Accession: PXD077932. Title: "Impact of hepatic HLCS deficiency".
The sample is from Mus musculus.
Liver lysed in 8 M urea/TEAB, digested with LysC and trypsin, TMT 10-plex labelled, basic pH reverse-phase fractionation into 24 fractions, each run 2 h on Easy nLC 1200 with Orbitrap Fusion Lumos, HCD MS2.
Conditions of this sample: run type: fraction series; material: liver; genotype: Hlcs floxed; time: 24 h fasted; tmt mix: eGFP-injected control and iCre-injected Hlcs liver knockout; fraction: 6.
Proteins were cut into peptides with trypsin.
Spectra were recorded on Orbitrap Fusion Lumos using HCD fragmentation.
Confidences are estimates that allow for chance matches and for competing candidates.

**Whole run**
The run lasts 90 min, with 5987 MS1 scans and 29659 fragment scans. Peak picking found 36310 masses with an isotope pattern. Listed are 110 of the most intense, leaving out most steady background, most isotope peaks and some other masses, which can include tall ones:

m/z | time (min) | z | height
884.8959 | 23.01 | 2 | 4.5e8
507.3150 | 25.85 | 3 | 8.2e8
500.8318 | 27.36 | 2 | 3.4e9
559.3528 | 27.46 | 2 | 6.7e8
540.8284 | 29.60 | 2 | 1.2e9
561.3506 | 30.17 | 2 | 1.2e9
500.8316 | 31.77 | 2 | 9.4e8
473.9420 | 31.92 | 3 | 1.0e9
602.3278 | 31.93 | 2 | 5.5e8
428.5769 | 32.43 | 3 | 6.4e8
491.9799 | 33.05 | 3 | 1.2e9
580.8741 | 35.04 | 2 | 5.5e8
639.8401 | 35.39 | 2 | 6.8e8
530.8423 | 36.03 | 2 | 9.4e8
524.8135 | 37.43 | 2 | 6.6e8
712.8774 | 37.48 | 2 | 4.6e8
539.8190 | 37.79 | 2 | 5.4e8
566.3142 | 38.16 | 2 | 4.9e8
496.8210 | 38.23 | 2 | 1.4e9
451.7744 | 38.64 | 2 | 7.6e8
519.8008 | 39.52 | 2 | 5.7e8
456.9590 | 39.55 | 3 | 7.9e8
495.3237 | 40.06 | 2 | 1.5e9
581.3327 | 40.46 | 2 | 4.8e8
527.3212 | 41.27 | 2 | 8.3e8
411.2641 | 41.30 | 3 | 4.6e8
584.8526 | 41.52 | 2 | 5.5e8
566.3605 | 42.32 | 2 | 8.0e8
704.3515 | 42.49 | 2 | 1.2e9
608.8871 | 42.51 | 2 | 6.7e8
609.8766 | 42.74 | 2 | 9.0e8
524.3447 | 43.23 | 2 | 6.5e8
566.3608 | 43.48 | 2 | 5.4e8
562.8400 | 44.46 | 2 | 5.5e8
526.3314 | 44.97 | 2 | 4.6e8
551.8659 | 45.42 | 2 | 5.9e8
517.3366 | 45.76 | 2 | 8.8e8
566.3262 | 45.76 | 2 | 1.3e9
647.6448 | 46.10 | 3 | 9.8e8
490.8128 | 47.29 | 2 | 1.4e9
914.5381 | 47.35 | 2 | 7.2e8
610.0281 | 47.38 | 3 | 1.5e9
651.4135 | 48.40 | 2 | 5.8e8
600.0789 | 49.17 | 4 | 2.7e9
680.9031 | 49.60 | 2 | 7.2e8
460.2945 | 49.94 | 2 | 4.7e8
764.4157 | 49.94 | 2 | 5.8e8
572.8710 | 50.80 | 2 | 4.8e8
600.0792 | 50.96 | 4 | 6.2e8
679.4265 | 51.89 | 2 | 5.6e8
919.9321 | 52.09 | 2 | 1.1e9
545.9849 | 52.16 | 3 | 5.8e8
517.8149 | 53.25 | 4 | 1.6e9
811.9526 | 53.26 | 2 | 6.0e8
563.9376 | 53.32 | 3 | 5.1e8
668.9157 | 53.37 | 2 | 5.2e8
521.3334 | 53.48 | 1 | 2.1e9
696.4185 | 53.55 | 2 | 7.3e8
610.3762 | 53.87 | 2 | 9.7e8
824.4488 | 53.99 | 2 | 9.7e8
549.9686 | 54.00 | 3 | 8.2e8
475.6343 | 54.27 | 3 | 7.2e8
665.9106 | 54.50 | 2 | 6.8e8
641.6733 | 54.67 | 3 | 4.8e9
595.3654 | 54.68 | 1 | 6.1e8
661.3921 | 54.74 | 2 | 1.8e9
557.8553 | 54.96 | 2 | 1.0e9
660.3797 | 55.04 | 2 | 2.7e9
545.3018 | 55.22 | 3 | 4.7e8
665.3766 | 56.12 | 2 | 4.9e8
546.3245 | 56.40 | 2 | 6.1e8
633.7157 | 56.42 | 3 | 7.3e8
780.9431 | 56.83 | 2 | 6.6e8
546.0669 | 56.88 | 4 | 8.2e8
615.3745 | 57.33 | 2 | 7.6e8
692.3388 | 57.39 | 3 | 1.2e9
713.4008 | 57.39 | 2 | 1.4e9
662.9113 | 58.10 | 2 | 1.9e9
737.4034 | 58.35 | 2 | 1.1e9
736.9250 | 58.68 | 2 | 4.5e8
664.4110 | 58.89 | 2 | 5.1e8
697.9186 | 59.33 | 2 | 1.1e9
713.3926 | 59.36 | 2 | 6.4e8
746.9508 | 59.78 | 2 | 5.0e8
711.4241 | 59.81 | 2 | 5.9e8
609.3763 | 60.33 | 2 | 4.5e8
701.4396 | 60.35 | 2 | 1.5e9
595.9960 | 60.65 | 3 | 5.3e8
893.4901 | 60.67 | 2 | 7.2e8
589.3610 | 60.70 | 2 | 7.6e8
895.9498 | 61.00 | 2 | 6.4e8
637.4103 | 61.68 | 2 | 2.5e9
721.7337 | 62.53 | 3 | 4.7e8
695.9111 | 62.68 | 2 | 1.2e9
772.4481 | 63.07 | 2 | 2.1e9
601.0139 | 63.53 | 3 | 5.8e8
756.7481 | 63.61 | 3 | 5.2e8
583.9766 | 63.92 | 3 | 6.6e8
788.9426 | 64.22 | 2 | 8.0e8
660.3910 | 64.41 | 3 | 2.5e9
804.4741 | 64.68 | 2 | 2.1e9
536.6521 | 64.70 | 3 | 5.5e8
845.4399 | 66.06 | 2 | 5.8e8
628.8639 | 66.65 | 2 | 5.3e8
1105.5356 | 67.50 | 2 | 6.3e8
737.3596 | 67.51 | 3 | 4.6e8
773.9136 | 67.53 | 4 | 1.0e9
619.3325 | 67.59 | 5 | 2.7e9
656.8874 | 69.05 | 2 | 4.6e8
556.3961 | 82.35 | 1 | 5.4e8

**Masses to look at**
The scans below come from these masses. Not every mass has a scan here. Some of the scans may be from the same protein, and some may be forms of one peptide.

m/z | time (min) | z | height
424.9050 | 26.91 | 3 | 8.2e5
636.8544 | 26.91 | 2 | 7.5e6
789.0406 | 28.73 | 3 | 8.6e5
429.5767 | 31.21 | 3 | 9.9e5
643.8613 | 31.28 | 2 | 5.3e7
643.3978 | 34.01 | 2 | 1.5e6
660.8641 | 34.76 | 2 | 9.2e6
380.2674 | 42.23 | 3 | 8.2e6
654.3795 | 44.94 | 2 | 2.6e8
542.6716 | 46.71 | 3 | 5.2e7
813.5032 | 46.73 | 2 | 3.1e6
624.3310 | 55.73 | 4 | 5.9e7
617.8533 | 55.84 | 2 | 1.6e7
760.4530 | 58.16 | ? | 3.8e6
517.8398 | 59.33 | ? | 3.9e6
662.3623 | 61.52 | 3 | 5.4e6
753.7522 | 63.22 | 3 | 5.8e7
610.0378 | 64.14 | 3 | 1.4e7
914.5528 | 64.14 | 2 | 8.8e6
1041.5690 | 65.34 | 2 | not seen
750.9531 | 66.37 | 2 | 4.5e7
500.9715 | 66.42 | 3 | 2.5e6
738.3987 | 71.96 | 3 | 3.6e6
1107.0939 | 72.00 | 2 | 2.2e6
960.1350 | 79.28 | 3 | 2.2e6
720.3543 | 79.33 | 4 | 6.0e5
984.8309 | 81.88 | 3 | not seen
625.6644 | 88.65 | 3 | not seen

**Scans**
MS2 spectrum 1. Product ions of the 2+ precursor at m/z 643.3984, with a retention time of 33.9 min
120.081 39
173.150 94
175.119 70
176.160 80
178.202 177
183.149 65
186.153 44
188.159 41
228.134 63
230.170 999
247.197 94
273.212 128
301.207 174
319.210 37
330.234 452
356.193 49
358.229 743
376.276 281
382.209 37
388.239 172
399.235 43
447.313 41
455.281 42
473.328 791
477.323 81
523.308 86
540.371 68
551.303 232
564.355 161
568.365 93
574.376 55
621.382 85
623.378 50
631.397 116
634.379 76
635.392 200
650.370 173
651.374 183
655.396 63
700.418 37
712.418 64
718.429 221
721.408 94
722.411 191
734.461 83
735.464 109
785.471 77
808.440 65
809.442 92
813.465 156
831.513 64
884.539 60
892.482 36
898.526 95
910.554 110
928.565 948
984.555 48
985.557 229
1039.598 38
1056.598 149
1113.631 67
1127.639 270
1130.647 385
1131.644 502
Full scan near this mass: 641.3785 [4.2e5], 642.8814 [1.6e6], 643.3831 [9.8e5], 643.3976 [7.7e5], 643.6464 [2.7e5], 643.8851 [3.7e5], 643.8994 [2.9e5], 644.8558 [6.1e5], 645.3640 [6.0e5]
Fragment matches: 376.276 is y1 +K[+229.1629], 473.328 is y2 +P, 574.376 is y3 +T, 631.397 is y4 +G, 718.429 is y5 +S, 831.513 is y6 +L, 928.565 is y7 +P, 358.229 is b1 +[+229.1629]-Q, 455.281 is b2 +P, 568.365 is b3 +L, 655.396 is b4 +S, 712.418 is b5 +G, 813.465 is b6 +T, 700.418 is y5-H2O, 910.554 is y7-H2O, 330.234 is a1, 540.371 is a3, 785.471 is a6, 230.170 is intact tag
Top hit: [+229.1629]-QPLSGTPK[+229.1629] (prob. 0.99)
Further peaks fit a co-eluting peptide: [+229.1629]-ASYVASTK[+229.1629] [z=2] - 388.239 is b2, 477.323 is y2, 551.303 is b3, 564.355 is y3, 635.392 is y4, 650.370 is b4, 721.408 is b5, 734.461 is y5, 808.440 is b6, 984.555 is y7

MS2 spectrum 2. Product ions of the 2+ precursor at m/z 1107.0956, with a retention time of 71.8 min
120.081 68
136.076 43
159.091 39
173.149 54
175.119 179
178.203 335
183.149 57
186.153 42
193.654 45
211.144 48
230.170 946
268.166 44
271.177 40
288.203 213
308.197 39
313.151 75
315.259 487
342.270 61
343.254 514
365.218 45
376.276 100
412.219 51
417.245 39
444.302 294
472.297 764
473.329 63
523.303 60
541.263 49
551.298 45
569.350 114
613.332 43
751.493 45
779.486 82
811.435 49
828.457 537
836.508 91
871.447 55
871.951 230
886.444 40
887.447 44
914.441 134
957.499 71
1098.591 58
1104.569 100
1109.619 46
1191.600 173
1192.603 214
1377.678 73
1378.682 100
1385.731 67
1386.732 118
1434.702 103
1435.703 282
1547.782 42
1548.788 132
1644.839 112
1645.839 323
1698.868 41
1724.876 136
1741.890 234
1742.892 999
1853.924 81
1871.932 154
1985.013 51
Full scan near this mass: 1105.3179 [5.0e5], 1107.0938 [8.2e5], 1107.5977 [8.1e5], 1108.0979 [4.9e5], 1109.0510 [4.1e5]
Fragment matches: 175.119 is y1 +R, 288.203 is y2 +L, 417.245 is y3 +E, 828.457 is y7, 957.499 is y8 +E, 1104.569 is y9 +F, 1191.600 is y10 +S, 1377.678 is y11 +W, 1434.702 is y12 +G, 1547.782 is y13 +L, 1644.839 is y14 +P, 1741.890 is y15 +P, 871.447 is y15^2+, 343.254 is b1 +[+229.1629]-I, 472.297 is b2 +E, 569.350 is b3 +P, 779.486 is b5 +PL, 836.508 is b6 +G, 1109.619 is b8 +WS, 1385.731 is b10 +FE, 271.177 is y2-NH3, 613.332 is y5-NH3, 811.435 is y7-NH3, 1724.876 is y15-NH3, 315.259 is a1, 444.302 is a2, 751.493 is a5, 183.149 is internal PL-CO, 211.144 is internal PL, 268.166 is internal PLG, 308.197 is internal PPL, 313.151 is internal PTN, 365.218 is internal PPLG, 412.219 is internal PTNV, 541.263 is internal PTNVE, 551.298 is internal PPLGW, 120.081 is imm F, 159.091 is imm W, 230.170 is intact tag, 1192.603 is y10 13C, 1378.682 is y11 13C
Top hit: [+229.1629]-IEPPLGWSFEPTNVELR (prob. 0.99)

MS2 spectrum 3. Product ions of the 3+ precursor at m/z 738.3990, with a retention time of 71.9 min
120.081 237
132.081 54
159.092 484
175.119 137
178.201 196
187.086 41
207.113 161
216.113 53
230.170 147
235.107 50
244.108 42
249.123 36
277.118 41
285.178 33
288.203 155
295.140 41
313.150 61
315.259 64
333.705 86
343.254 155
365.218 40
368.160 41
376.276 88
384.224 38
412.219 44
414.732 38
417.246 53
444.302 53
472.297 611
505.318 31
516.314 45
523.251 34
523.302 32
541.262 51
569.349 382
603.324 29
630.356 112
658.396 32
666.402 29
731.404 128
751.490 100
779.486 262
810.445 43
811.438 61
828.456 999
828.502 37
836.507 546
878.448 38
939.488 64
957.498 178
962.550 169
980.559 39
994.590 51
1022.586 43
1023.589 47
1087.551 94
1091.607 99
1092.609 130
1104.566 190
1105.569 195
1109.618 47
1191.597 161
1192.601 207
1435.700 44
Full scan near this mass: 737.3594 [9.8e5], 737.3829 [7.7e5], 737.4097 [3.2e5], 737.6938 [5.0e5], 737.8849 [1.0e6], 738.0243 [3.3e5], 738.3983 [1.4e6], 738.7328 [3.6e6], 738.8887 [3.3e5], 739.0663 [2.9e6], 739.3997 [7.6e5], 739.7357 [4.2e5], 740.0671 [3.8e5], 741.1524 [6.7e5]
The same neutral mass as scan 2, at another charge and at about the same time. Recurring here: that scan's b8, y1, y2, y3, y7, y8, y9 and y10.
Fragment matches: 175.119 is y1 +R, 288.203 is y2 +L, 417.246 is y3 +E, 516.314 is y4 +V, 630.356 is y5 +N, 731.404 is y6 +T, 828.456 is y7 +P, 414.732 is y7^2+, 957.498 is y8 +E, 1104.566 is y9 +F, 1191.597 is y10 +S, 343.254 is b1 +[+229.1629]-I, 472.297 is b2 +E, 569.349 is b3 +P, 666.402 is b4 +P, 779.486 is b5 +L, 836.507 is b6 +G, 1022.586 is b7 +W, 1109.618 is b8 +S, 810.445 is y7-H2O, 811.438 is y7-NH3, 939.488 is y8-H2O, 1087.551 is y9-NH3, 1091.607 is b8-H2O, 315.259 is a1, 444.302 is a2, 751.490 is a5, 994.590 is a7, 207.113 is internal SF-CO, 216.113 is internal GW-CO, 235.107 is internal SF, 244.108 is internal GW, 249.123 is internal FE-CO, 277.118 is internal FE, 295.140 is internal PTN-H2O, 313.150 is internal PTN, 365.218 is internal PPLG, 412.219 is internal PTNV, 541.262 is internal PTNVE, 120.081 is imm F, 159.092 is imm W, 230.170 is intact tag, 1023.589 is b7 13C, 1092.609 is b8-H2O 13C, 1105.569 is y9 13C, 1192.601 is y10 13C
Top hit: [+229.1629]-IEPPLGWSFEPTNVELR (prob. 0.99)

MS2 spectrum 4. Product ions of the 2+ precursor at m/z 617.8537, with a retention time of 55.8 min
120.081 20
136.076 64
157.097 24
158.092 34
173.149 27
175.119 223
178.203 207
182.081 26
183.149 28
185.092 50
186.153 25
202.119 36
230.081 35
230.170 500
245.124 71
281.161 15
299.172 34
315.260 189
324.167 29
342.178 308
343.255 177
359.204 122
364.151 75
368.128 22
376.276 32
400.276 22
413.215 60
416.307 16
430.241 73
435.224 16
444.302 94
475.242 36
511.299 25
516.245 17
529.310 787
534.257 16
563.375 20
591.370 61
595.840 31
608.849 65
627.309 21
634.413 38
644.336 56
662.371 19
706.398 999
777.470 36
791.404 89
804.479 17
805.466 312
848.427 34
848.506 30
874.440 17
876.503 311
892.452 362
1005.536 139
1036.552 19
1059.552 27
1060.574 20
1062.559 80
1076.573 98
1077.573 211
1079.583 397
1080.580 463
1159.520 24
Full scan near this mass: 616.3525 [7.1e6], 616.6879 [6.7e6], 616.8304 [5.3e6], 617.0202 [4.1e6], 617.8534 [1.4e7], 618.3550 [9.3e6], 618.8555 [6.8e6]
Fragment matches: 175.119 is y1 +R, 359.204 is y3 +PS, 430.241 is y4 +A, 529.310 is y5 +V, 644.336 is y6 +D, 791.404 is y7 +F, 892.452 is y8 +T, 343.255 is b1 +[+229.1629]-I, 444.302 is b2 +T, 591.370 is b3 +F, 706.398 is b4 +D, 805.466 is b5 +V, 876.503 is b6 +A, 158.092 is y1-NH3, 245.124 is y2-NH3, 342.178 is y3-NH3, 413.215 is y4-NH3, 511.299 is y5-H2O, 627.309 is y6-NH3, 874.440 is y8-H2O, 315.260 is a1, 416.307 is a2, 563.375 is a3, 777.470 is a5, 848.506 is a6, 608.849 is prec-H2O^2+, 157.097 is internal PS-CO, 185.092 is internal PS, 364.151 is internal TFD, 120.081 is imm F, 230.170 is intact tag
Top hit: [+229.1629]-ITFDVAPSR (prob. 0.99)

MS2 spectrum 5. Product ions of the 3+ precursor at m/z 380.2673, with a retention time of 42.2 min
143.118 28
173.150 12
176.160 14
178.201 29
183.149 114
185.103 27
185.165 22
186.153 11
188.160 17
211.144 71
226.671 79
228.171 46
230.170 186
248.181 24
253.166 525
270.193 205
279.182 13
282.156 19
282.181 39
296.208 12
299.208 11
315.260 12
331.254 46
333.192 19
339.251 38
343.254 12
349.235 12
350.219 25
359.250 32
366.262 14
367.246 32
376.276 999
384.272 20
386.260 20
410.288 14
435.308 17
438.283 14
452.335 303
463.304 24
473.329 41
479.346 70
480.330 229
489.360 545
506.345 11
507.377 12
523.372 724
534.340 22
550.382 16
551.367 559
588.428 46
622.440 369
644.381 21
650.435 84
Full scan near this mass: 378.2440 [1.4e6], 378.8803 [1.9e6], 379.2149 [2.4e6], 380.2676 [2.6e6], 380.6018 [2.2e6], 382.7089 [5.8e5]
Fragment matches: 376.276 is y1 +K[+229.1629], 489.360 is y2 +I, 588.428 is y3 +V, 435.308 is y6^2+ +PIA, 270.193 is b2 +LR, 367.246 is b3 +P, 480.330 is b4 +I, 551.367 is b5 +A, 650.435 is b6 +V, 359.250 is y1-NH3, 253.166 is b2-NH3, 349.235 is b3-H2O, 350.219 is b3-NH3, 463.304 is b4-NH3, 534.340 is b5-NH3, 339.251 is a3, 452.335 is a4, 523.372 is a5, 622.440 is a6, 183.149 is internal PI-CO, 211.144 is internal PI, 282.181 is internal PIA, 438.283 is internal RPIA, 230.170 is intact tag
Top hit: LRPIAVIK[+229.1629] (prob. 0.99)

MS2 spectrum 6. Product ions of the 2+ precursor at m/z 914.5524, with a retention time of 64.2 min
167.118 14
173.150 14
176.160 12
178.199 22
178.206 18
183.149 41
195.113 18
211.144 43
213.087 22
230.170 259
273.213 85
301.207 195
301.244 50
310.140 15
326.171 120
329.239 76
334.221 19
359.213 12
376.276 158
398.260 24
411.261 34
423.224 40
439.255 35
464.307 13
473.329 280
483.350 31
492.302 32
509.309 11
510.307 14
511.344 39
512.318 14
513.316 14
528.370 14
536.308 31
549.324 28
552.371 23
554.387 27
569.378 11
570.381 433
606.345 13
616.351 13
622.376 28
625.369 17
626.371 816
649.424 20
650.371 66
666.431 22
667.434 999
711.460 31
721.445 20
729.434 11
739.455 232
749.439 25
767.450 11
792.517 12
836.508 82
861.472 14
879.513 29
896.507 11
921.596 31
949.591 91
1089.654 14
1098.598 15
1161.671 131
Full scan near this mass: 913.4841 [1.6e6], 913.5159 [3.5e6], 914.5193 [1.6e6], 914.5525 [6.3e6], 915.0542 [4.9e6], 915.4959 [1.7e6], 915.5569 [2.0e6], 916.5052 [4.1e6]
Fragment matches: 376.276 is y1 +K[+229.1629], 473.329 is y2 +P, 570.381 is y3 +P, 667.434 is y4 +P, 879.513 is y6 +PD, 1089.654 is y8 +PI, 301.207 is b1 +[+229.1629]-A, 398.260 is b2 +P, 511.344 is b3 +L, 626.371 is b4 +D, 739.455 is b5 +I, 836.508 is b6 +P, 949.591 is b7 +I, 1161.671 is b9 +PD, 552.371 is y3-H2O, 649.424 is y4-H2O, 721.445 is b5-H2O, 273.213 is a1, 483.350 is a3, 711.460 is a5, 921.596 is a7, 167.118 is internal PP-CO, 183.149 is internal PL-CO, 195.113 is internal PP, 211.144 is internal PL, 213.087 is internal PD, 310.140 is internal PDP, 326.171 is internal PLD, 423.224 is internal PIPD, 439.255 is internal PLDI, 536.308 is internal PLDIP, 230.170 is intact tag
Top hit: [+229.1629]-APLDIPIPDPPPK[+229.1629] (prob. 0.99)

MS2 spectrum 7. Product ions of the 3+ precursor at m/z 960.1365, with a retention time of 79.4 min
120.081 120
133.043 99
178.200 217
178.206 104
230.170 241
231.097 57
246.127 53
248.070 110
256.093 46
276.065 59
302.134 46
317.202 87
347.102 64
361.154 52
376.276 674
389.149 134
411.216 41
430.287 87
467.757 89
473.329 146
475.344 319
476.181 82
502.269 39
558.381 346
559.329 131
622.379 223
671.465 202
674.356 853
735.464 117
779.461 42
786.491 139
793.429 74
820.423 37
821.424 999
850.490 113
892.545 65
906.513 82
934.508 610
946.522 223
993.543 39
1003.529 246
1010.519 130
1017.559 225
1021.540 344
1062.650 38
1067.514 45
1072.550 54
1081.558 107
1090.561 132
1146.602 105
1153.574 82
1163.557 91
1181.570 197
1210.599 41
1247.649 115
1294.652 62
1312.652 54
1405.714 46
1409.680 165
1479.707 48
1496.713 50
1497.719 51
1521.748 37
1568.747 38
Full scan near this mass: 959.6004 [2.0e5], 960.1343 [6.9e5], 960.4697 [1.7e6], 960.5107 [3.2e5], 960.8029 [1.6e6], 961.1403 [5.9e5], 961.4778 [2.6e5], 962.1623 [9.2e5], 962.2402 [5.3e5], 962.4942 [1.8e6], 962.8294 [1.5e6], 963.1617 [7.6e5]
Fragment matches: 376.276 is y1 +K[+229.1629], 475.344 is y2 +V, 622.379 is y3 +M[+15.9949], 735.464 is y4 +I, 850.490 is y5 +D, 1010.519 is y6 +C[+57.0215], 1081.558 is y7 +A, 1210.599 is y8 +E, 317.202 is b1 +[+229.1629]-S, 430.287 is b2 +I, 559.329 is b3 +E, 674.356 is b4 +D, 821.424 is b5 +F, 934.508 is b6 +L, 1021.540 is b7 +S, 1181.570 is b8 +C[+57.0215], 1294.652 is b9 +L, 1409.680 is b10 +D, 1496.713 is b11 +S, 558.381 is y3-CH4SO, 671.465 is y4-CH4SO, 786.491 is y5-CH4SO, 946.522 is y6-CH4SO, 1017.559 is y7-CH4SO, 1146.602 is y8-CH4SO, 1247.649 is y9-CH4SO, 1405.714 is y11-CH4SO, 1003.529 is b7-H2O, 1163.557 is b8-H2O, 793.429 is a5, 906.513 is a6, 993.543 is a7, 1153.574 is a8, 231.097 is internal TE, 248.070 is internal SC[+57.0215], 276.065 is internal C[+57.0215]D, 302.134 is internal ATE, 347.102 is internal AC[+57.0215]D, 361.154 is internal LSC[+57.0215], 389.149 is internal C[+57.0215]LD, 476.181 is internal SC[+57.0215]LD, 120.081 is imm F, 133.043 is imm C(cam), 230.170 is intact tag, 1497.719 is b11 13C
Top hit: [+229.1629]-SIEDFLSC[+57.0215]LDSATEAC[+57.0215]DIM[+15.9949]VK[+229.1629] (prob. 0.99)

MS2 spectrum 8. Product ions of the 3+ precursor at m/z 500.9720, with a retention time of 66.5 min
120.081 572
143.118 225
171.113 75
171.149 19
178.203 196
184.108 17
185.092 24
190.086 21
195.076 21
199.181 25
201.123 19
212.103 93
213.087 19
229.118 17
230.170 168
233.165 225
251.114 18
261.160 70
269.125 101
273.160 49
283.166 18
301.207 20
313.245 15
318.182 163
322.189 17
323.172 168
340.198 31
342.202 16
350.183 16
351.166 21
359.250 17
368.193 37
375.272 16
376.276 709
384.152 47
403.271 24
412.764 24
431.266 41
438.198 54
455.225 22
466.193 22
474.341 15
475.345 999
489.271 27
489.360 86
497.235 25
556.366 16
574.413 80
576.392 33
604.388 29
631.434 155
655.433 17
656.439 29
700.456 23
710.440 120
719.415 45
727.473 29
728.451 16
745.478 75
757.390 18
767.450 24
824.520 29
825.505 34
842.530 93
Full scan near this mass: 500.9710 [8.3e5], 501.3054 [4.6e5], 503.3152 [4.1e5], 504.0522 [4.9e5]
Fragment matches: 376.276 is y1 +K[+229.1629], 475.345 is y2 +V, 574.413 is y3 +V, 631.434 is y4 +G, 745.478 is y5 +N, 842.530 is y6 +P, 171.113 is b2 +GL, 318.182 is b3 +F, 431.266 is b4 +I, 359.250 is y1-NH3, 728.451 is y5-NH3, 825.505 is y6-NH3, 143.118 is a2, 403.271 is a4, 184.108 is internal PN-CO, 185.092 is internal DP-CO, 201.123 is internal ID-CO, 212.103 is internal PN, 213.087 is internal DP, 229.118 is internal ID, 233.165 is internal LF-CO, 261.160 is internal LF, 269.125 is internal PNG, 342.202 is internal IID, 368.193 is internal PNGV, 384.152 is internal DPNG, 489.271 is internal FIID, 120.081 is imm F, 230.170 is intact tag
Top hit: GLFIIDPNGVVK[+229.1629] (prob. 0.99)

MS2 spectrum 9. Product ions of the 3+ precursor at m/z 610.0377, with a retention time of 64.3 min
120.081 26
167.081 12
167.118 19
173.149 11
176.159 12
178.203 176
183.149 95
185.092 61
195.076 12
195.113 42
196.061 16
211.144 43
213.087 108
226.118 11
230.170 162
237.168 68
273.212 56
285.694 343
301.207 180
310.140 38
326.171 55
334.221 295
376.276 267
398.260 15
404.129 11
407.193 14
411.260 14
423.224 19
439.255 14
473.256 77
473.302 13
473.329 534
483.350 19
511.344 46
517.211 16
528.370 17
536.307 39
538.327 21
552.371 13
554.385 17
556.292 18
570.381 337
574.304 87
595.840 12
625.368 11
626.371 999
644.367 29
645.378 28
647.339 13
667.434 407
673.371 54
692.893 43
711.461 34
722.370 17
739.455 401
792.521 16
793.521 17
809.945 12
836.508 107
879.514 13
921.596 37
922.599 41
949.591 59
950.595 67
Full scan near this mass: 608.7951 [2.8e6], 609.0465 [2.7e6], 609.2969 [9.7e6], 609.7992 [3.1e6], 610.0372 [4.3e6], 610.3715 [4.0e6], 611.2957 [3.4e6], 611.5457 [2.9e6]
Same neutral mass as scan 6, in a different charge state and at about the same time. Shared peaks include that scan's b5, b6, b7, y1, y2, y3, y4 and y6.
Fragment matches: 376.276 is y1 +K[+229.1629], 473.329 is y2 +P, 237.168 is y2^2+, 570.381 is y3 +P, 285.694 is y3^2+, 667.434 is y4 +P, 334.221 is y4^2+, 879.514 is y6 +PD, 301.207 is b1 +[+229.1629]-A, 398.260 is b2 +P, 511.344 is b3 +L, 626.371 is b4 +D, 739.455 is b5 +I, 836.508 is b6 +P, 949.591 is b7 +I, 552.371 is y3-H2O, 273.212 is a1, 483.350 is a3, 711.461 is a5, 921.596 is a7, 167.118 is internal PP-CO, 183.149 is internal PL-CO, 185.092 is internal PD-CO, 195.113 is internal PP, 211.144 is internal PL, 213.087 is internal PD, 310.140 is internal PDP, 326.171 is internal PLD, 407.193 is internal PDPP, 423.224 is internal PIPD, 439.255 is internal PLDI, 536.307 is internal PLDIP, 230.170 is intact tag, 922.599 is a7 13C, 950.595 is b7 13C
Top hit: [+229.1629]-APLDIPIPDPPPK[+229.1629] (prob. 0.99)

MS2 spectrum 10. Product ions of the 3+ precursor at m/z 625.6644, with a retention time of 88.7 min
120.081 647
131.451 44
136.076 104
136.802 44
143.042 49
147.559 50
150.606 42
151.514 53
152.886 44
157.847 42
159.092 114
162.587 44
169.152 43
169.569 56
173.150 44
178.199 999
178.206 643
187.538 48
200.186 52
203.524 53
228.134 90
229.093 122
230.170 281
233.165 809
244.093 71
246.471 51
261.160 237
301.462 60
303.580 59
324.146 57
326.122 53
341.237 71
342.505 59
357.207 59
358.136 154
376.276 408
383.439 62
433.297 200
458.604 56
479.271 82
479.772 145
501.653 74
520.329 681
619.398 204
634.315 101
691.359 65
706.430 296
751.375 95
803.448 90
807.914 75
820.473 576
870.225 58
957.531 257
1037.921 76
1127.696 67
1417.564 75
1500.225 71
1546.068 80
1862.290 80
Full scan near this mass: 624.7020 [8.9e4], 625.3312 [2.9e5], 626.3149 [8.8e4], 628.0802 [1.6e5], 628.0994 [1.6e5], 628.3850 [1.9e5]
Fragment matches: nothing assigned
Top hit: none found

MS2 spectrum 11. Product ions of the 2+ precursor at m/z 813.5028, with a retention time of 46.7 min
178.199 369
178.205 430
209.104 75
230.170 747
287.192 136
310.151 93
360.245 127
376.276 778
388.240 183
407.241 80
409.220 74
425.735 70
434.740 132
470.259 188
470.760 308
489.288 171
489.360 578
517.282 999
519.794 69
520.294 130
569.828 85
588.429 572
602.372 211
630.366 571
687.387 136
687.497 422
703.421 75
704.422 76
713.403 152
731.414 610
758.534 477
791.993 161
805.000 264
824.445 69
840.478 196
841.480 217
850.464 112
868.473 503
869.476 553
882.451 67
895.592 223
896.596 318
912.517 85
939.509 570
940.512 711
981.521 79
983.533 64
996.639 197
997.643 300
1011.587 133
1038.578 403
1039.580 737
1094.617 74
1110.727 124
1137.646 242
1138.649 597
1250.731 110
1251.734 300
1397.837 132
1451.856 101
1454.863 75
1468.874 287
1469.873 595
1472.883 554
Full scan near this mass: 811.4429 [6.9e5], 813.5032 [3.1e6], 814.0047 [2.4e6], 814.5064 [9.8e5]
Fragment matches: 376.276 is y1 +K[+229.1629], 489.360 is y2 +I, 588.429 is y3 +V, 687.497 is y4 +V, 758.534 is y5 +A, 895.592 is y6 +H, 996.639 is y7 +T, 287.192 is b1 +[+229.1629]-G, 388.240 is b2 +T, 517.282 is b3 +E, 630.366 is b4 +I, 731.414 is b5 +T, 868.473 is b6 +H, 434.740 is b6^2+, 939.509 is b7 +A, 470.259 is b7^2+, 1038.578 is b8 +V, 519.794 is b8^2+, 1137.646 is b9 +V, 1250.731 is b10 +I, 713.403 is b5-H2O, 850.464 is b6-H2O, 425.735 is b6-H2O^2+, 360.245 is a2, 489.288 is a3, 602.372 is a4, 703.421 is a5, 840.478 is a6, 209.104 is internal HA, 310.151 is internal THA, 407.241 is internal HAVV, 409.220 is internal THAV, 230.170 is intact tag, 869.476 is b6 13C
Top hit: [+229.1629]-GTEITHAVVIK[+229.1629] (prob. 0.99)

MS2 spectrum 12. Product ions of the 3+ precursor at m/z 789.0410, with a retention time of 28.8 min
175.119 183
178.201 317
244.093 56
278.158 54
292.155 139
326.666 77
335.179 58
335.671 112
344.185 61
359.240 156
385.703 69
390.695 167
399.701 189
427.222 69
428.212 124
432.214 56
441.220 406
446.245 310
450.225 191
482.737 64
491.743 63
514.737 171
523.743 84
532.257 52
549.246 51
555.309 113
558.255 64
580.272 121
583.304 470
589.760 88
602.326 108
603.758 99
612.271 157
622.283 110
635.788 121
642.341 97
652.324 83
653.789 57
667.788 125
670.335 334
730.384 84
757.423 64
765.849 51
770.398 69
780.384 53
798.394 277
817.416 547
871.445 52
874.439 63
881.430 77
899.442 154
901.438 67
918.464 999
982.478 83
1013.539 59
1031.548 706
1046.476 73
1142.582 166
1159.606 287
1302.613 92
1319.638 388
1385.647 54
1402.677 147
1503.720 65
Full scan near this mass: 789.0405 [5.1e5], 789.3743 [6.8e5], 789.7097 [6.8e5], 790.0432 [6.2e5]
Fragment matches: 175.119 is y1 +R, 359.240 is y3 +AL, 602.326 is y5 +NE, 730.384 is y6 +Q, 817.416 is y7 +S, 918.464 is y8 +T, 1031.548 is y9 +L, 1159.606 is y10 +Q, 1319.638 is y11 +C[+57.0215], 446.245 is b2 +[+229.1629]-SE, 583.304 is b3 +H, 292.155 is b3^2+, 670.335 is b4 +S, 335.671 is b4^2+, 798.394 is b5 +Q, 399.701 is b5^2+, 899.442 is b6 +T, 450.225 is b6^2+, 1046.476 is b7 +M[+15.9949], 523.743 is b7^2+, 603.758 is b8^2+ +C[+57.0215], 667.788 is b9^2+ +Q, 901.438 is y8-NH3, 1013.539 is y9-H2O, 1142.582 is y10-NH3, 1302.613 is y11-NH3, 1402.677 is y12-CH4SO, 1503.720 is y13-CH4SO, 652.324 is b4-H2O, 326.666 is b4-H2O^2+, 780.384 is b5-H2O, 390.695 is b5-H2O^2+, 881.430 is b6-H2O, 441.220 is b6-H2O^2+, 982.478 is b7-CH4SO, 514.737 is b7-H2O^2+, 765.849 is b11-H2O^2+, 555.309 is a3, 642.341 is a4, 770.398 is a5, 871.445 is a6, 244.093 is internal NE, 428.212 is internal NEAL
Top hit: [+229.1629]-SEHSQTM[+15.9949]C[+57.0215]QLTSQNEALR (prob. 0.99)

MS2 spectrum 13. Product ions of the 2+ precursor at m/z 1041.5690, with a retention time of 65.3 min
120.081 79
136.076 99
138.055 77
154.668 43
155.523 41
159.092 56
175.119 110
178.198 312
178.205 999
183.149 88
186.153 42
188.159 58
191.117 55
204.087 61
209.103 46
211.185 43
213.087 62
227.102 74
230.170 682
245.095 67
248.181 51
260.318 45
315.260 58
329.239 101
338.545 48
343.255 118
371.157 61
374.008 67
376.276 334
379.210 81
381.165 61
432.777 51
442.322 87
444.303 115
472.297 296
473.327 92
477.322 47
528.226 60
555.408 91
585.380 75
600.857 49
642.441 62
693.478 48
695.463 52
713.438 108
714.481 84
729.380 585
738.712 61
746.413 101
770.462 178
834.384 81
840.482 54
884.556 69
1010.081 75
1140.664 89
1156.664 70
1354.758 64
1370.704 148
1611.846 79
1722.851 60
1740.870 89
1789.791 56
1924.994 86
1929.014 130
Fragment matches: 175.119 is y1 +R, 379.210 is y3 +FG, 729.380 is y7, 343.255 is b1 +[+229.1629]-L, 472.297 is b2 +E, 585.380 is b3 +L, 713.438 is b4 +Q, 770.462 is b5 +G, 1722.851 is y17-NH3, 315.260 is a1, 444.303 is a2, 120.081 is imm F, 230.170 is intact tag
Top hit: [+229.1629]-LELQGIQGAVDHAAAFGR (prob. 0.90)

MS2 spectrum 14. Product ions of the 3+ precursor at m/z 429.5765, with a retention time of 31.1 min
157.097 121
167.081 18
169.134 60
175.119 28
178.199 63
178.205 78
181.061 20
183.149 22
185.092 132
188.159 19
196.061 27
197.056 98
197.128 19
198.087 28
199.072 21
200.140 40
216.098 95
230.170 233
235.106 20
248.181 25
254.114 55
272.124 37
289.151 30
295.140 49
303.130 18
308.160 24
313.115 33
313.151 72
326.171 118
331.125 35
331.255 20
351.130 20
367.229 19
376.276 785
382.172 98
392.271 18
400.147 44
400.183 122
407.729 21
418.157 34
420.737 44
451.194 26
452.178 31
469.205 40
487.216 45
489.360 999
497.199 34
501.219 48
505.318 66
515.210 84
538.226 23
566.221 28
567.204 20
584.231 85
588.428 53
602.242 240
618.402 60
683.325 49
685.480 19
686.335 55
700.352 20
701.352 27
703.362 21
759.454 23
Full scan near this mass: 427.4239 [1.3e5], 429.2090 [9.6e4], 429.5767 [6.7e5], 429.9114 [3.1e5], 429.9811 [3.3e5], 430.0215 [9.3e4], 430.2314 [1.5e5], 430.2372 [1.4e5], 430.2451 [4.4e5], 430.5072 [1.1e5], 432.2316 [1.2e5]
Fragment matches: 376.276 is y1 +K[+229.1629], 489.360 is y2 +L, 588.428 is y3 +V, 685.480 is y4 +P, 185.092 is b2 +SP, 272.124 is b3 +S, 400.183 is b4 +Q, 487.216 is b5 +S, 602.242 is b6 +D, 167.081 is b2-H2O, 254.114 is b3-H2O, 382.172 is b4-H2O, 469.205 is b5-H2O, 584.231 is b6-H2O, 157.097 is a2, 169.134 is internal PV-CO, 197.128 is internal PV, 198.087 is internal SQ-H2O, 216.098 is internal SQ, 295.140 is internal PSQ-H2O, 303.130 is internal SQS, 313.115 is internal QSD-H2O, 313.151 is internal PSQ, 331.125 is internal QSD, 418.157 is internal SQSD, 515.210 is internal PSQSD, 230.170 is intact tag
Top hit: SPSQSDPVLK[+229.1629] (prob. 0.99)

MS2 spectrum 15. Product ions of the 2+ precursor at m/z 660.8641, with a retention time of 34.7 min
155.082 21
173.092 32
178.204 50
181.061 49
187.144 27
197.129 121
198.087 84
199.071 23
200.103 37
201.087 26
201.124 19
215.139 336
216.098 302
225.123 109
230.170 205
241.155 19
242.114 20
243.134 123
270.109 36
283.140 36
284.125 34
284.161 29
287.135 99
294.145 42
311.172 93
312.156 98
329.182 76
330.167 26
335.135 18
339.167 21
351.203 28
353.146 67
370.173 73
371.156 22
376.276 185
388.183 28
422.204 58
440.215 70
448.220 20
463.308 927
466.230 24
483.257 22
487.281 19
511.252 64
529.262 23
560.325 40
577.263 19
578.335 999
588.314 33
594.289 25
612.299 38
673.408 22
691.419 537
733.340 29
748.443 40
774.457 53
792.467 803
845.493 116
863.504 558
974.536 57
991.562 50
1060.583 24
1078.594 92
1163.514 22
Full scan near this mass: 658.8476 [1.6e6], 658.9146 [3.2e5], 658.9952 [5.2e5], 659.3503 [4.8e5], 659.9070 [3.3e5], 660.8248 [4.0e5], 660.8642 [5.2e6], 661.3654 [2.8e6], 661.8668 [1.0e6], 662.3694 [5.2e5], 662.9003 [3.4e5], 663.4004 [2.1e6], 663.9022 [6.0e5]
Fragment matches: 376.276 is y1 +K[+229.1629], 863.504 is y6, 991.562 is y7 +Q, 1078.594 is y8 +S, 243.134 is b2 +[+42.0106]-SL, 330.167 is b3 +S, 845.493 is y6-H2O, 974.536 is y7-NH3, 487.281 is y7-H2O^2+, 1060.583 is y8-H2O, 225.123 is b2-H2O, 312.156 is b3-H2O, 440.215 is b4-H2O, 215.139 is a2, 287.135 is internal QTG, 311.172 is internal LSQ-H2O, 329.182 is internal LSQ, 230.170 is intact tag
Top hit: [+42.0106]-SLSQTGSELK[+229.1629] (prob. 0.75) / other (prob. 0.25)

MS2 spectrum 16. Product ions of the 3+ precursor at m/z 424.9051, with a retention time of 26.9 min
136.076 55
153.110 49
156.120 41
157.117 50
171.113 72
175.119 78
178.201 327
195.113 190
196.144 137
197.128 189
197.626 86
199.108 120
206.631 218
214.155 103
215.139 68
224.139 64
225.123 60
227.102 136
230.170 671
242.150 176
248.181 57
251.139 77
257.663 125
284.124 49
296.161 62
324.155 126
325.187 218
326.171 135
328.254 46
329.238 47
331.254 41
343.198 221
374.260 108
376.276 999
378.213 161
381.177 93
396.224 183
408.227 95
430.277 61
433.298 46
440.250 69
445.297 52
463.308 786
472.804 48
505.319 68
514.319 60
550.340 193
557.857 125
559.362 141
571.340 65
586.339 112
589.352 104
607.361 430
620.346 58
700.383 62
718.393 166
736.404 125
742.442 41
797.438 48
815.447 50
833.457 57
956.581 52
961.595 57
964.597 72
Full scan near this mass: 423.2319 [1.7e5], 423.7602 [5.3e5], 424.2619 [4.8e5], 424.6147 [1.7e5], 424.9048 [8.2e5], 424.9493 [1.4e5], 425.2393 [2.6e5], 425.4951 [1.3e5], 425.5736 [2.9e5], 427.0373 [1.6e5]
Fragment matches: 376.276 is y1 +K[+229.1629], 463.308 is y2 +S, 550.340 is y3 +S, 607.361 is y4 +G, 736.404 is y5 +E, 833.457 is y6 +P, 242.150 is b2 +QL, 343.198 is b3 +T, 440.250 is b4 +P, 445.297 is y2-H2O, 589.352 is y4-H2O, 718.393 is y5-H2O, 815.447 is y6-H2O, 408.227 is y6-H2O^2+, 224.139 is b2-H2O, 225.123 is b2-NH3, 325.187 is b3-H2O, 326.171 is b3-NH3, 214.155 is a2, 171.113 is internal TP-CO, 195.113 is internal PP, 197.128 is internal LT-H2O, 199.108 is internal TP, 215.139 is internal LT, 227.102 is internal PE, 284.124 is internal PEG, 296.161 is internal TPP, 324.155 is internal PPE, 381.177 is internal PPEG, 230.170 is intact tag
Top hit: QLTPPEGSSK[+229.1629] (prob. 0.99)

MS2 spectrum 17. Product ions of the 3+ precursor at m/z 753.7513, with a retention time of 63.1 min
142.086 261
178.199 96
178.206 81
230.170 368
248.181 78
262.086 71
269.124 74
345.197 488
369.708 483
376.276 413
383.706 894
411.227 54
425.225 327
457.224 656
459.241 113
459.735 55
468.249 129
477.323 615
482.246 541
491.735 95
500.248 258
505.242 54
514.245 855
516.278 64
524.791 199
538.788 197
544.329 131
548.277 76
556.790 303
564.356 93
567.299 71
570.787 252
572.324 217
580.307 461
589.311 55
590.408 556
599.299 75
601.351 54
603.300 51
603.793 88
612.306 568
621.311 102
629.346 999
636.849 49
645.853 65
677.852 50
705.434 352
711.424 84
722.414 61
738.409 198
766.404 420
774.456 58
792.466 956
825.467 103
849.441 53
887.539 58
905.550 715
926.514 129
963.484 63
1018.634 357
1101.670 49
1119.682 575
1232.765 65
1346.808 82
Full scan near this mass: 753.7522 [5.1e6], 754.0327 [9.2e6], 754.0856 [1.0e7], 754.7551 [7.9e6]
Fragment matches: 376.276 is y1 +K[+229.1629], 477.323 is y2 +T, 590.408 is y3 +I, 705.434 is y4 +D, 792.466 is y5 +S, 905.550 is y6 +L, 1018.634 is y7 +L, 1119.682 is y8 +T, 1232.765 is y9 +I, 1346.808 is y10 +N, 345.197 is b1 +[+229.1629]-N[+0.9840], 459.241 is b3 +GG, 572.324 is b4 +L, 629.346 is b5 +G, 766.404 is b6 +H, 383.706 is b6^2+, 457.224 is b7^2+ +M[+15.9949], 514.245 is b8^2+ +N, 570.787 is b9^2+ +I, 621.311 is b10^2+ +T, 677.852 is b11^2+ +L, 774.456 is y5-H2O, 887.539 is y6-H2O, 1101.670 is y8-H2O, 849.441 is b7-CH4SO, 963.484 is b8-CH4SO, 505.242 is b8-H2O^2+, 612.306 is b10-H2O^2+, 544.329 is a4, 601.351 is a5, 738.409 is a6, 262.086 is internal M[+15.9949]N, 230.170 is intact tag
Top hit: [+229.1629]-N[+0.9840]GGLGHM[+15.9949]NITLLSDITK[+229.1629] (prob. 0.99)

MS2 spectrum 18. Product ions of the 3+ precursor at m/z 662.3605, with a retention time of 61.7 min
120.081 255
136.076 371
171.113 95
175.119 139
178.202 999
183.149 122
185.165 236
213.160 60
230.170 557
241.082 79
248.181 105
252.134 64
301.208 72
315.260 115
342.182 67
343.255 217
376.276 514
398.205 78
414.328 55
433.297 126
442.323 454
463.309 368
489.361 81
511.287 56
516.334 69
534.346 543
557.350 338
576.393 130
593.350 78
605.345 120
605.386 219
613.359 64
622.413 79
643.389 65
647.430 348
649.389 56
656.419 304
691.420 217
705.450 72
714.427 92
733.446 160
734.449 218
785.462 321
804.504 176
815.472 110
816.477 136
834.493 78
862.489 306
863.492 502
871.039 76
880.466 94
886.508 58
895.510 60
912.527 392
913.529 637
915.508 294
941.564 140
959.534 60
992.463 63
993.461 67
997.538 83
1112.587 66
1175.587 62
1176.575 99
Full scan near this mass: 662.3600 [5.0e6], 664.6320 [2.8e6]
Fragment matches: 376.276 is y1 +K[+229.1629], 463.309 is y2 +S, 534.346 is y3 +A, 647.430 is y4 +L, 343.255 is b1 +[+229.1629]-L, 442.323 is b2 +V, 557.350 is b3 +D, 656.419 is b4 +V, 785.462 is b5 +E, 1175.587 is b8 +EM[+15.9949]N, 516.334 is y3-H2O, 997.538 is b7-CH4SO, 315.260 is a1, 414.328 is a2, 136.076 is imm Y, 230.170 is intact tag
Top hit: [+229.1629]-LVDVEEM[+15.9949]NYLASK[+229.1629] (prob. 0.99)

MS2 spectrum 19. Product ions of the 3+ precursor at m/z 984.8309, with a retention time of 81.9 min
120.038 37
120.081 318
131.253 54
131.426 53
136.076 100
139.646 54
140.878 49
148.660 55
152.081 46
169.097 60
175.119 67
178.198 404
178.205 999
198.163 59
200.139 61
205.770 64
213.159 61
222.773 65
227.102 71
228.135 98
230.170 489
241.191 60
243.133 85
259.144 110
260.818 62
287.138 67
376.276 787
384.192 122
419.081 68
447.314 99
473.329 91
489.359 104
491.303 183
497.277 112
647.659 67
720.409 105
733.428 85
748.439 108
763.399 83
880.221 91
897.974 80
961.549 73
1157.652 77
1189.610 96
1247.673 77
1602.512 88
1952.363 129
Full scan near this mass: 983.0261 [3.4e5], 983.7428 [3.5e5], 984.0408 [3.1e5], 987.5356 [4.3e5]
Fragment matches: nothing assigned
Top hit: none found

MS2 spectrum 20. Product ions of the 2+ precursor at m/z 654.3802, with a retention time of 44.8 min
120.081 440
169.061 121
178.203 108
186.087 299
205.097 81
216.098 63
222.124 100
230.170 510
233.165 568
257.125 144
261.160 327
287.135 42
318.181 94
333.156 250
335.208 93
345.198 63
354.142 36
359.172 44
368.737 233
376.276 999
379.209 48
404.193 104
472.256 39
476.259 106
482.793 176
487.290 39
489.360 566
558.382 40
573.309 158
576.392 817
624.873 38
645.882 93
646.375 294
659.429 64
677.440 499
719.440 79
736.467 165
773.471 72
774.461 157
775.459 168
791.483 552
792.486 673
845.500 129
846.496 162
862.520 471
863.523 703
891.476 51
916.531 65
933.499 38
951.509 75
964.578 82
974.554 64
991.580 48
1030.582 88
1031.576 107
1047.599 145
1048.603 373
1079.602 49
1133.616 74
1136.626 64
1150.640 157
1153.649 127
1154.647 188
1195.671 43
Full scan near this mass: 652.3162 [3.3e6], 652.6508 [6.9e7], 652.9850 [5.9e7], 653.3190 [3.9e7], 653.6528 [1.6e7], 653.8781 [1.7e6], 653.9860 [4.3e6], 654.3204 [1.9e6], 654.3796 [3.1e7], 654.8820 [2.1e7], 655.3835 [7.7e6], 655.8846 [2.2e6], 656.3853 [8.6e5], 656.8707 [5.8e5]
Fragment matches: 376.276 is y1 +K[+229.1629], 489.360 is y2 +L, 576.392 is y3 +S, 677.440 is y4 +T, 791.483 is y5 +N, 862.520 is y6 +A, 1047.599 is y8 +GQ, 261.160 is b2 +IF, 318.181 is b3 +G, 558.382 is y3-H2O, 659.429 is y4-H2O, 773.471 is y5-H2O, 774.461 is y5-NH3, 845.500 is y6-NH3, 1030.582 is y8-NH3, 233.165 is a2, 186.087 is internal GQ, 205.097 is internal FG, 216.098 is internal NT, 257.125 is internal GQA, 287.135 is internal ANT, 333.156 is internal FGQ, 404.193 is internal FGQA, 120.081 is imm F, 230.170 is intact tag, 1031.576 is y8-NH3 13C
Top hit: IFGQANTSLK[+229.1629] (prob. 0.99)

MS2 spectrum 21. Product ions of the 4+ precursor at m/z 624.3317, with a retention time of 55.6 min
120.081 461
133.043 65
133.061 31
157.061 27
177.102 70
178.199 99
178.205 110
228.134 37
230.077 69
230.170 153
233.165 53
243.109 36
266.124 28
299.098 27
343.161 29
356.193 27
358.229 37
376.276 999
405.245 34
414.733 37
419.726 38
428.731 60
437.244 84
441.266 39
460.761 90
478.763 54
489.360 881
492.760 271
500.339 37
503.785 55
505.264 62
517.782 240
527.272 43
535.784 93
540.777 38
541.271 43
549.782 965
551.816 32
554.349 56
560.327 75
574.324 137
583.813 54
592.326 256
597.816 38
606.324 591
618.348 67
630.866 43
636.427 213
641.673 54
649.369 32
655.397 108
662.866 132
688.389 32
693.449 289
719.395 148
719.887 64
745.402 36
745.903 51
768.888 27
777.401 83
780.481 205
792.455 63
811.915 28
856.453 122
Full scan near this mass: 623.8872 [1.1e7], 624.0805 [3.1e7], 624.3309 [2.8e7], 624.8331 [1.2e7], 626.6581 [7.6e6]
Fragment matches: 376.276 is y1 +K[+229.1629], 489.360 is y2 +I, 636.427 is y3 +F, 693.449 is y4 +G, 780.481 is y5 +S, 358.229 is b2 +[+229.1629]-GA, 505.264 is b3 +M[+15.9949], 618.348 is b4 +I, 719.395 is b5 +T, 856.453 is b6 +H, 428.731 is b6^2+, 492.760 is b7^2+ +Q, 549.782 is b8^2+ +N, 606.324 is b9^2+ +I, 662.866 is b10^2+ +I, 719.887 is b11^2+ +N, 777.401 is b12^2+ +D, 441.266 is b3-CH4SO, 554.349 is b4-CH4SO, 655.397 is b5-CH4SO, 792.455 is b6-CH4SO, 419.726 is b6-H2O^2+, 540.777 is b8-H2O^2+, 541.271 is b8-NH3^2+, 597.816 is b9-NH3^2+, 768.888 is b12-NH3^2+, 228.134 is internal NI, 230.077 is internal ND, 243.109 is internal QN, 266.124 is internal HQ, 343.161 is internal IND, 356.193 is internal QNI, 120.081 is imm F, 133.043 is imm C(cam), 230.170 is intact tag
Top hit: [+229.1629]-GAM[+15.9949]ITHQNIINDC[+57.0215]SGFIK[+229.1629] via the M+1 peak (prob. 0.99)

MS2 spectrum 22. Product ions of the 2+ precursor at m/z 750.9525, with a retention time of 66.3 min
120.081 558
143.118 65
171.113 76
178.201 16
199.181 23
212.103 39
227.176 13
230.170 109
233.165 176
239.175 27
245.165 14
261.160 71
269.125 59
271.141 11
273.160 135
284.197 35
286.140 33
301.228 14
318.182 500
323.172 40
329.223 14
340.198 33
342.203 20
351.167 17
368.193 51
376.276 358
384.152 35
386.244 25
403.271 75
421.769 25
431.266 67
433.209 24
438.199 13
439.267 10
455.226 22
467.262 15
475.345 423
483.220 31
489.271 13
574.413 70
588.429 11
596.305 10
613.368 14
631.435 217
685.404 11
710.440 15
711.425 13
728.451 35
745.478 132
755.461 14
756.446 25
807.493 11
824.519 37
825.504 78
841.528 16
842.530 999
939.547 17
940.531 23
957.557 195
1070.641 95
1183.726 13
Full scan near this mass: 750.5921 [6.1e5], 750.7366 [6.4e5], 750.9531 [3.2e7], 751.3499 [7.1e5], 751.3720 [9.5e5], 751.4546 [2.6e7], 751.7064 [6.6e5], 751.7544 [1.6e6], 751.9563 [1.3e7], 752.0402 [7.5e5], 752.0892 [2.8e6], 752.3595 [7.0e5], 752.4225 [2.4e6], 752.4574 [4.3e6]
Same neutral mass as scan 8, at another charge and at about the same time. The peaks in common include that scan's b3, b4, y1, y2, y3, y4, y5 and y6.
Fragment matches: 376.276 is y1 +K[+229.1629], 475.345 is y2 +V, 574.413 is y3 +V, 631.435 is y4 +G, 745.478 is y5 +N, 842.530 is y6 +P, 421.769 is y6^2+, 957.557 is y7 +D, 1070.641 is y8 +I, 1183.726 is y9 +I, 171.113 is b2 +GL, 318.182 is b3 +F, 431.266 is b4 +I, 728.451 is y5-NH3, 825.504 is y6-NH3, 939.547 is y7-H2O, 940.531 is y7-NH3, 143.118 is a2, 403.271 is a4, 199.181 is internal II-CO, 212.103 is internal PN, 227.176 is internal II, 233.165 is internal LF-CO, 261.160 is internal LF, 269.125 is internal PNG, 271.141 is internal NGV, 342.203 is internal IID, 368.193 is internal PNGV, 384.152 is internal DPNG, 467.262 is internal PNGVV, 489.271 is internal FIID, 120.081 is imm F, 230.170 is intact tag
Top hit: GLFIIDPNGVVK[+229.1629] (prob. 0.99)

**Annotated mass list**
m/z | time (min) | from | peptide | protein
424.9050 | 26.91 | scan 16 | QLTPPEGSSK[+229.1629] | Eif3c
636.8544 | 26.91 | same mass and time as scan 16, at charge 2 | QLTPPEGSSK[+229.1629] | Eif3c
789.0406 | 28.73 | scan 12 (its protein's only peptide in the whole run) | [+229.1629]-SEHSQTM[+15.9949]C[+57.0215]QLTSQNEALR | Gcc2 (rests on one peptide)
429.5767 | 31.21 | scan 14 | SPSQSDPVLK[+229.1629] | Glod4
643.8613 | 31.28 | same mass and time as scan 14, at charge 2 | SPSQSDPVLK[+229.1629] | Glod4
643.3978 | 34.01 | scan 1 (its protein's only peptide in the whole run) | [+229.1629]-QPLSGTPK[+229.1629] | Sfr1 (rests on one peptide)
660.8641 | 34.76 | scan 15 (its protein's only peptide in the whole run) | [+42.0106]-SLSQTGSELK[+229.1629] (uncertain) | Ddx11, if the peptide is right (rests on one peptide)
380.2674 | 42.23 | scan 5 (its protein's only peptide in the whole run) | LRPIAVIK[+229.1629] | Rtcb (rests on one peptide)
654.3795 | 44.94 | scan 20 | IFGQANTSLK[+229.1629] | Acsl1
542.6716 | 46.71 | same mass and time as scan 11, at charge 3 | [+229.1629]-GTEITHAVVIK[+229.1629] | Eif3c
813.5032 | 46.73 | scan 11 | [+229.1629]-GTEITHAVVIK[+229.1629] | Eif3c
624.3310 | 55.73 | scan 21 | [+229.1629]-GAM[+15.9949]ITHQNIINDC[+57.0215]SGFIK[+229.1629] via the M+1 peak | Acsl1
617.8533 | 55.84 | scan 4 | [+229.1629]-ITFDVAPSR | Nomo1
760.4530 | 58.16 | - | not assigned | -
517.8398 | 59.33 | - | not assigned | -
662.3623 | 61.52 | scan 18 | [+229.1629]-LVDVEEM[+15.9949]NYLASK[+229.1629] | Acsl1
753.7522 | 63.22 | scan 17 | [+229.1629]-N[+0.9840]GGLGHM[+15.9949]NITLLSDITK[+229.1629] | Prdx3
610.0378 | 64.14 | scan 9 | [+229.1629]-APLDIPIPDPPPK[+229.1629] | Psme2
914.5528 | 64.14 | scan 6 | [+229.1629]-APLDIPIPDPPPK[+229.1629] | Psme2
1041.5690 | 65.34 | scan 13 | [+229.1629]-LELQGIQGAVDHAAAFGR | Glod4
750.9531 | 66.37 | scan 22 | GLFIIDPNGVVK[+229.1629] | Prdx3
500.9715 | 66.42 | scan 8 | GLFIIDPNGVVK[+229.1629] | Prdx3
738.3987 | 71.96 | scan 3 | [+229.1629]-IEPPLGWSFEPTNVELR | Nomo1
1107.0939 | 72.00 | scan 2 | [+229.1629]-IEPPLGWSFEPTNVELR | Nomo1
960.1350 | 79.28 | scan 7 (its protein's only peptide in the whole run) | [+229.1629]-SIEDFLSC[+57.0215]LDSATEAC[+57.0215]DIM[+15.9949]VK[+229.1629] | Ufl1 (rests on one peptide)
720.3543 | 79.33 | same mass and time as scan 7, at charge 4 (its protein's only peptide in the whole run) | [+229.1629]-SIEDFLSC[+57.0215]LDSATEAC[+57.0215]DIM[+15.9949]VK[+229.1629] | Ufl1 (rests on one peptide)
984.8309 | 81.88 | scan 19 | not assigned | -
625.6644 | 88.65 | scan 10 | not assigned | -

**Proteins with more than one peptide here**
- Scans 2, 3 and 4: 2 peptides of BOS complex subunit NOMO1 (Nomo1, Q6GQT9). These scans cover residues 84-100 and 292-300 of its 1214 residues.
- Scans 8, 17 and 22: 2 peptides of Thioredoxin-dependent peroxide reductase, mitochondrial (Prdx3, P20108). These scans cover residues 151-167 and 186-197 of its 257 residues.
- Scans 11 and 16: 2 peptides of Eukaryotic translation initiation factor 3 subunit C (Eif3c, Q8R1B4). These scans cover residues 319-329 and 520-529 of its 911 residues.
- Scans 13 and 14: 2 peptides of Glyoxalase domain-containing protein 4 (Glod4, Q9CPV4). These scans cover residues 131-140 and 184-201 of its 298 residues.
- Scans 18, 20 and 21: 3 peptides of Long-chain-fatty-acid--CoA ligase 1 (Acsl1, P41216). These scans cover residues 286-303, 378-387 and 492-504 of its 699 residues.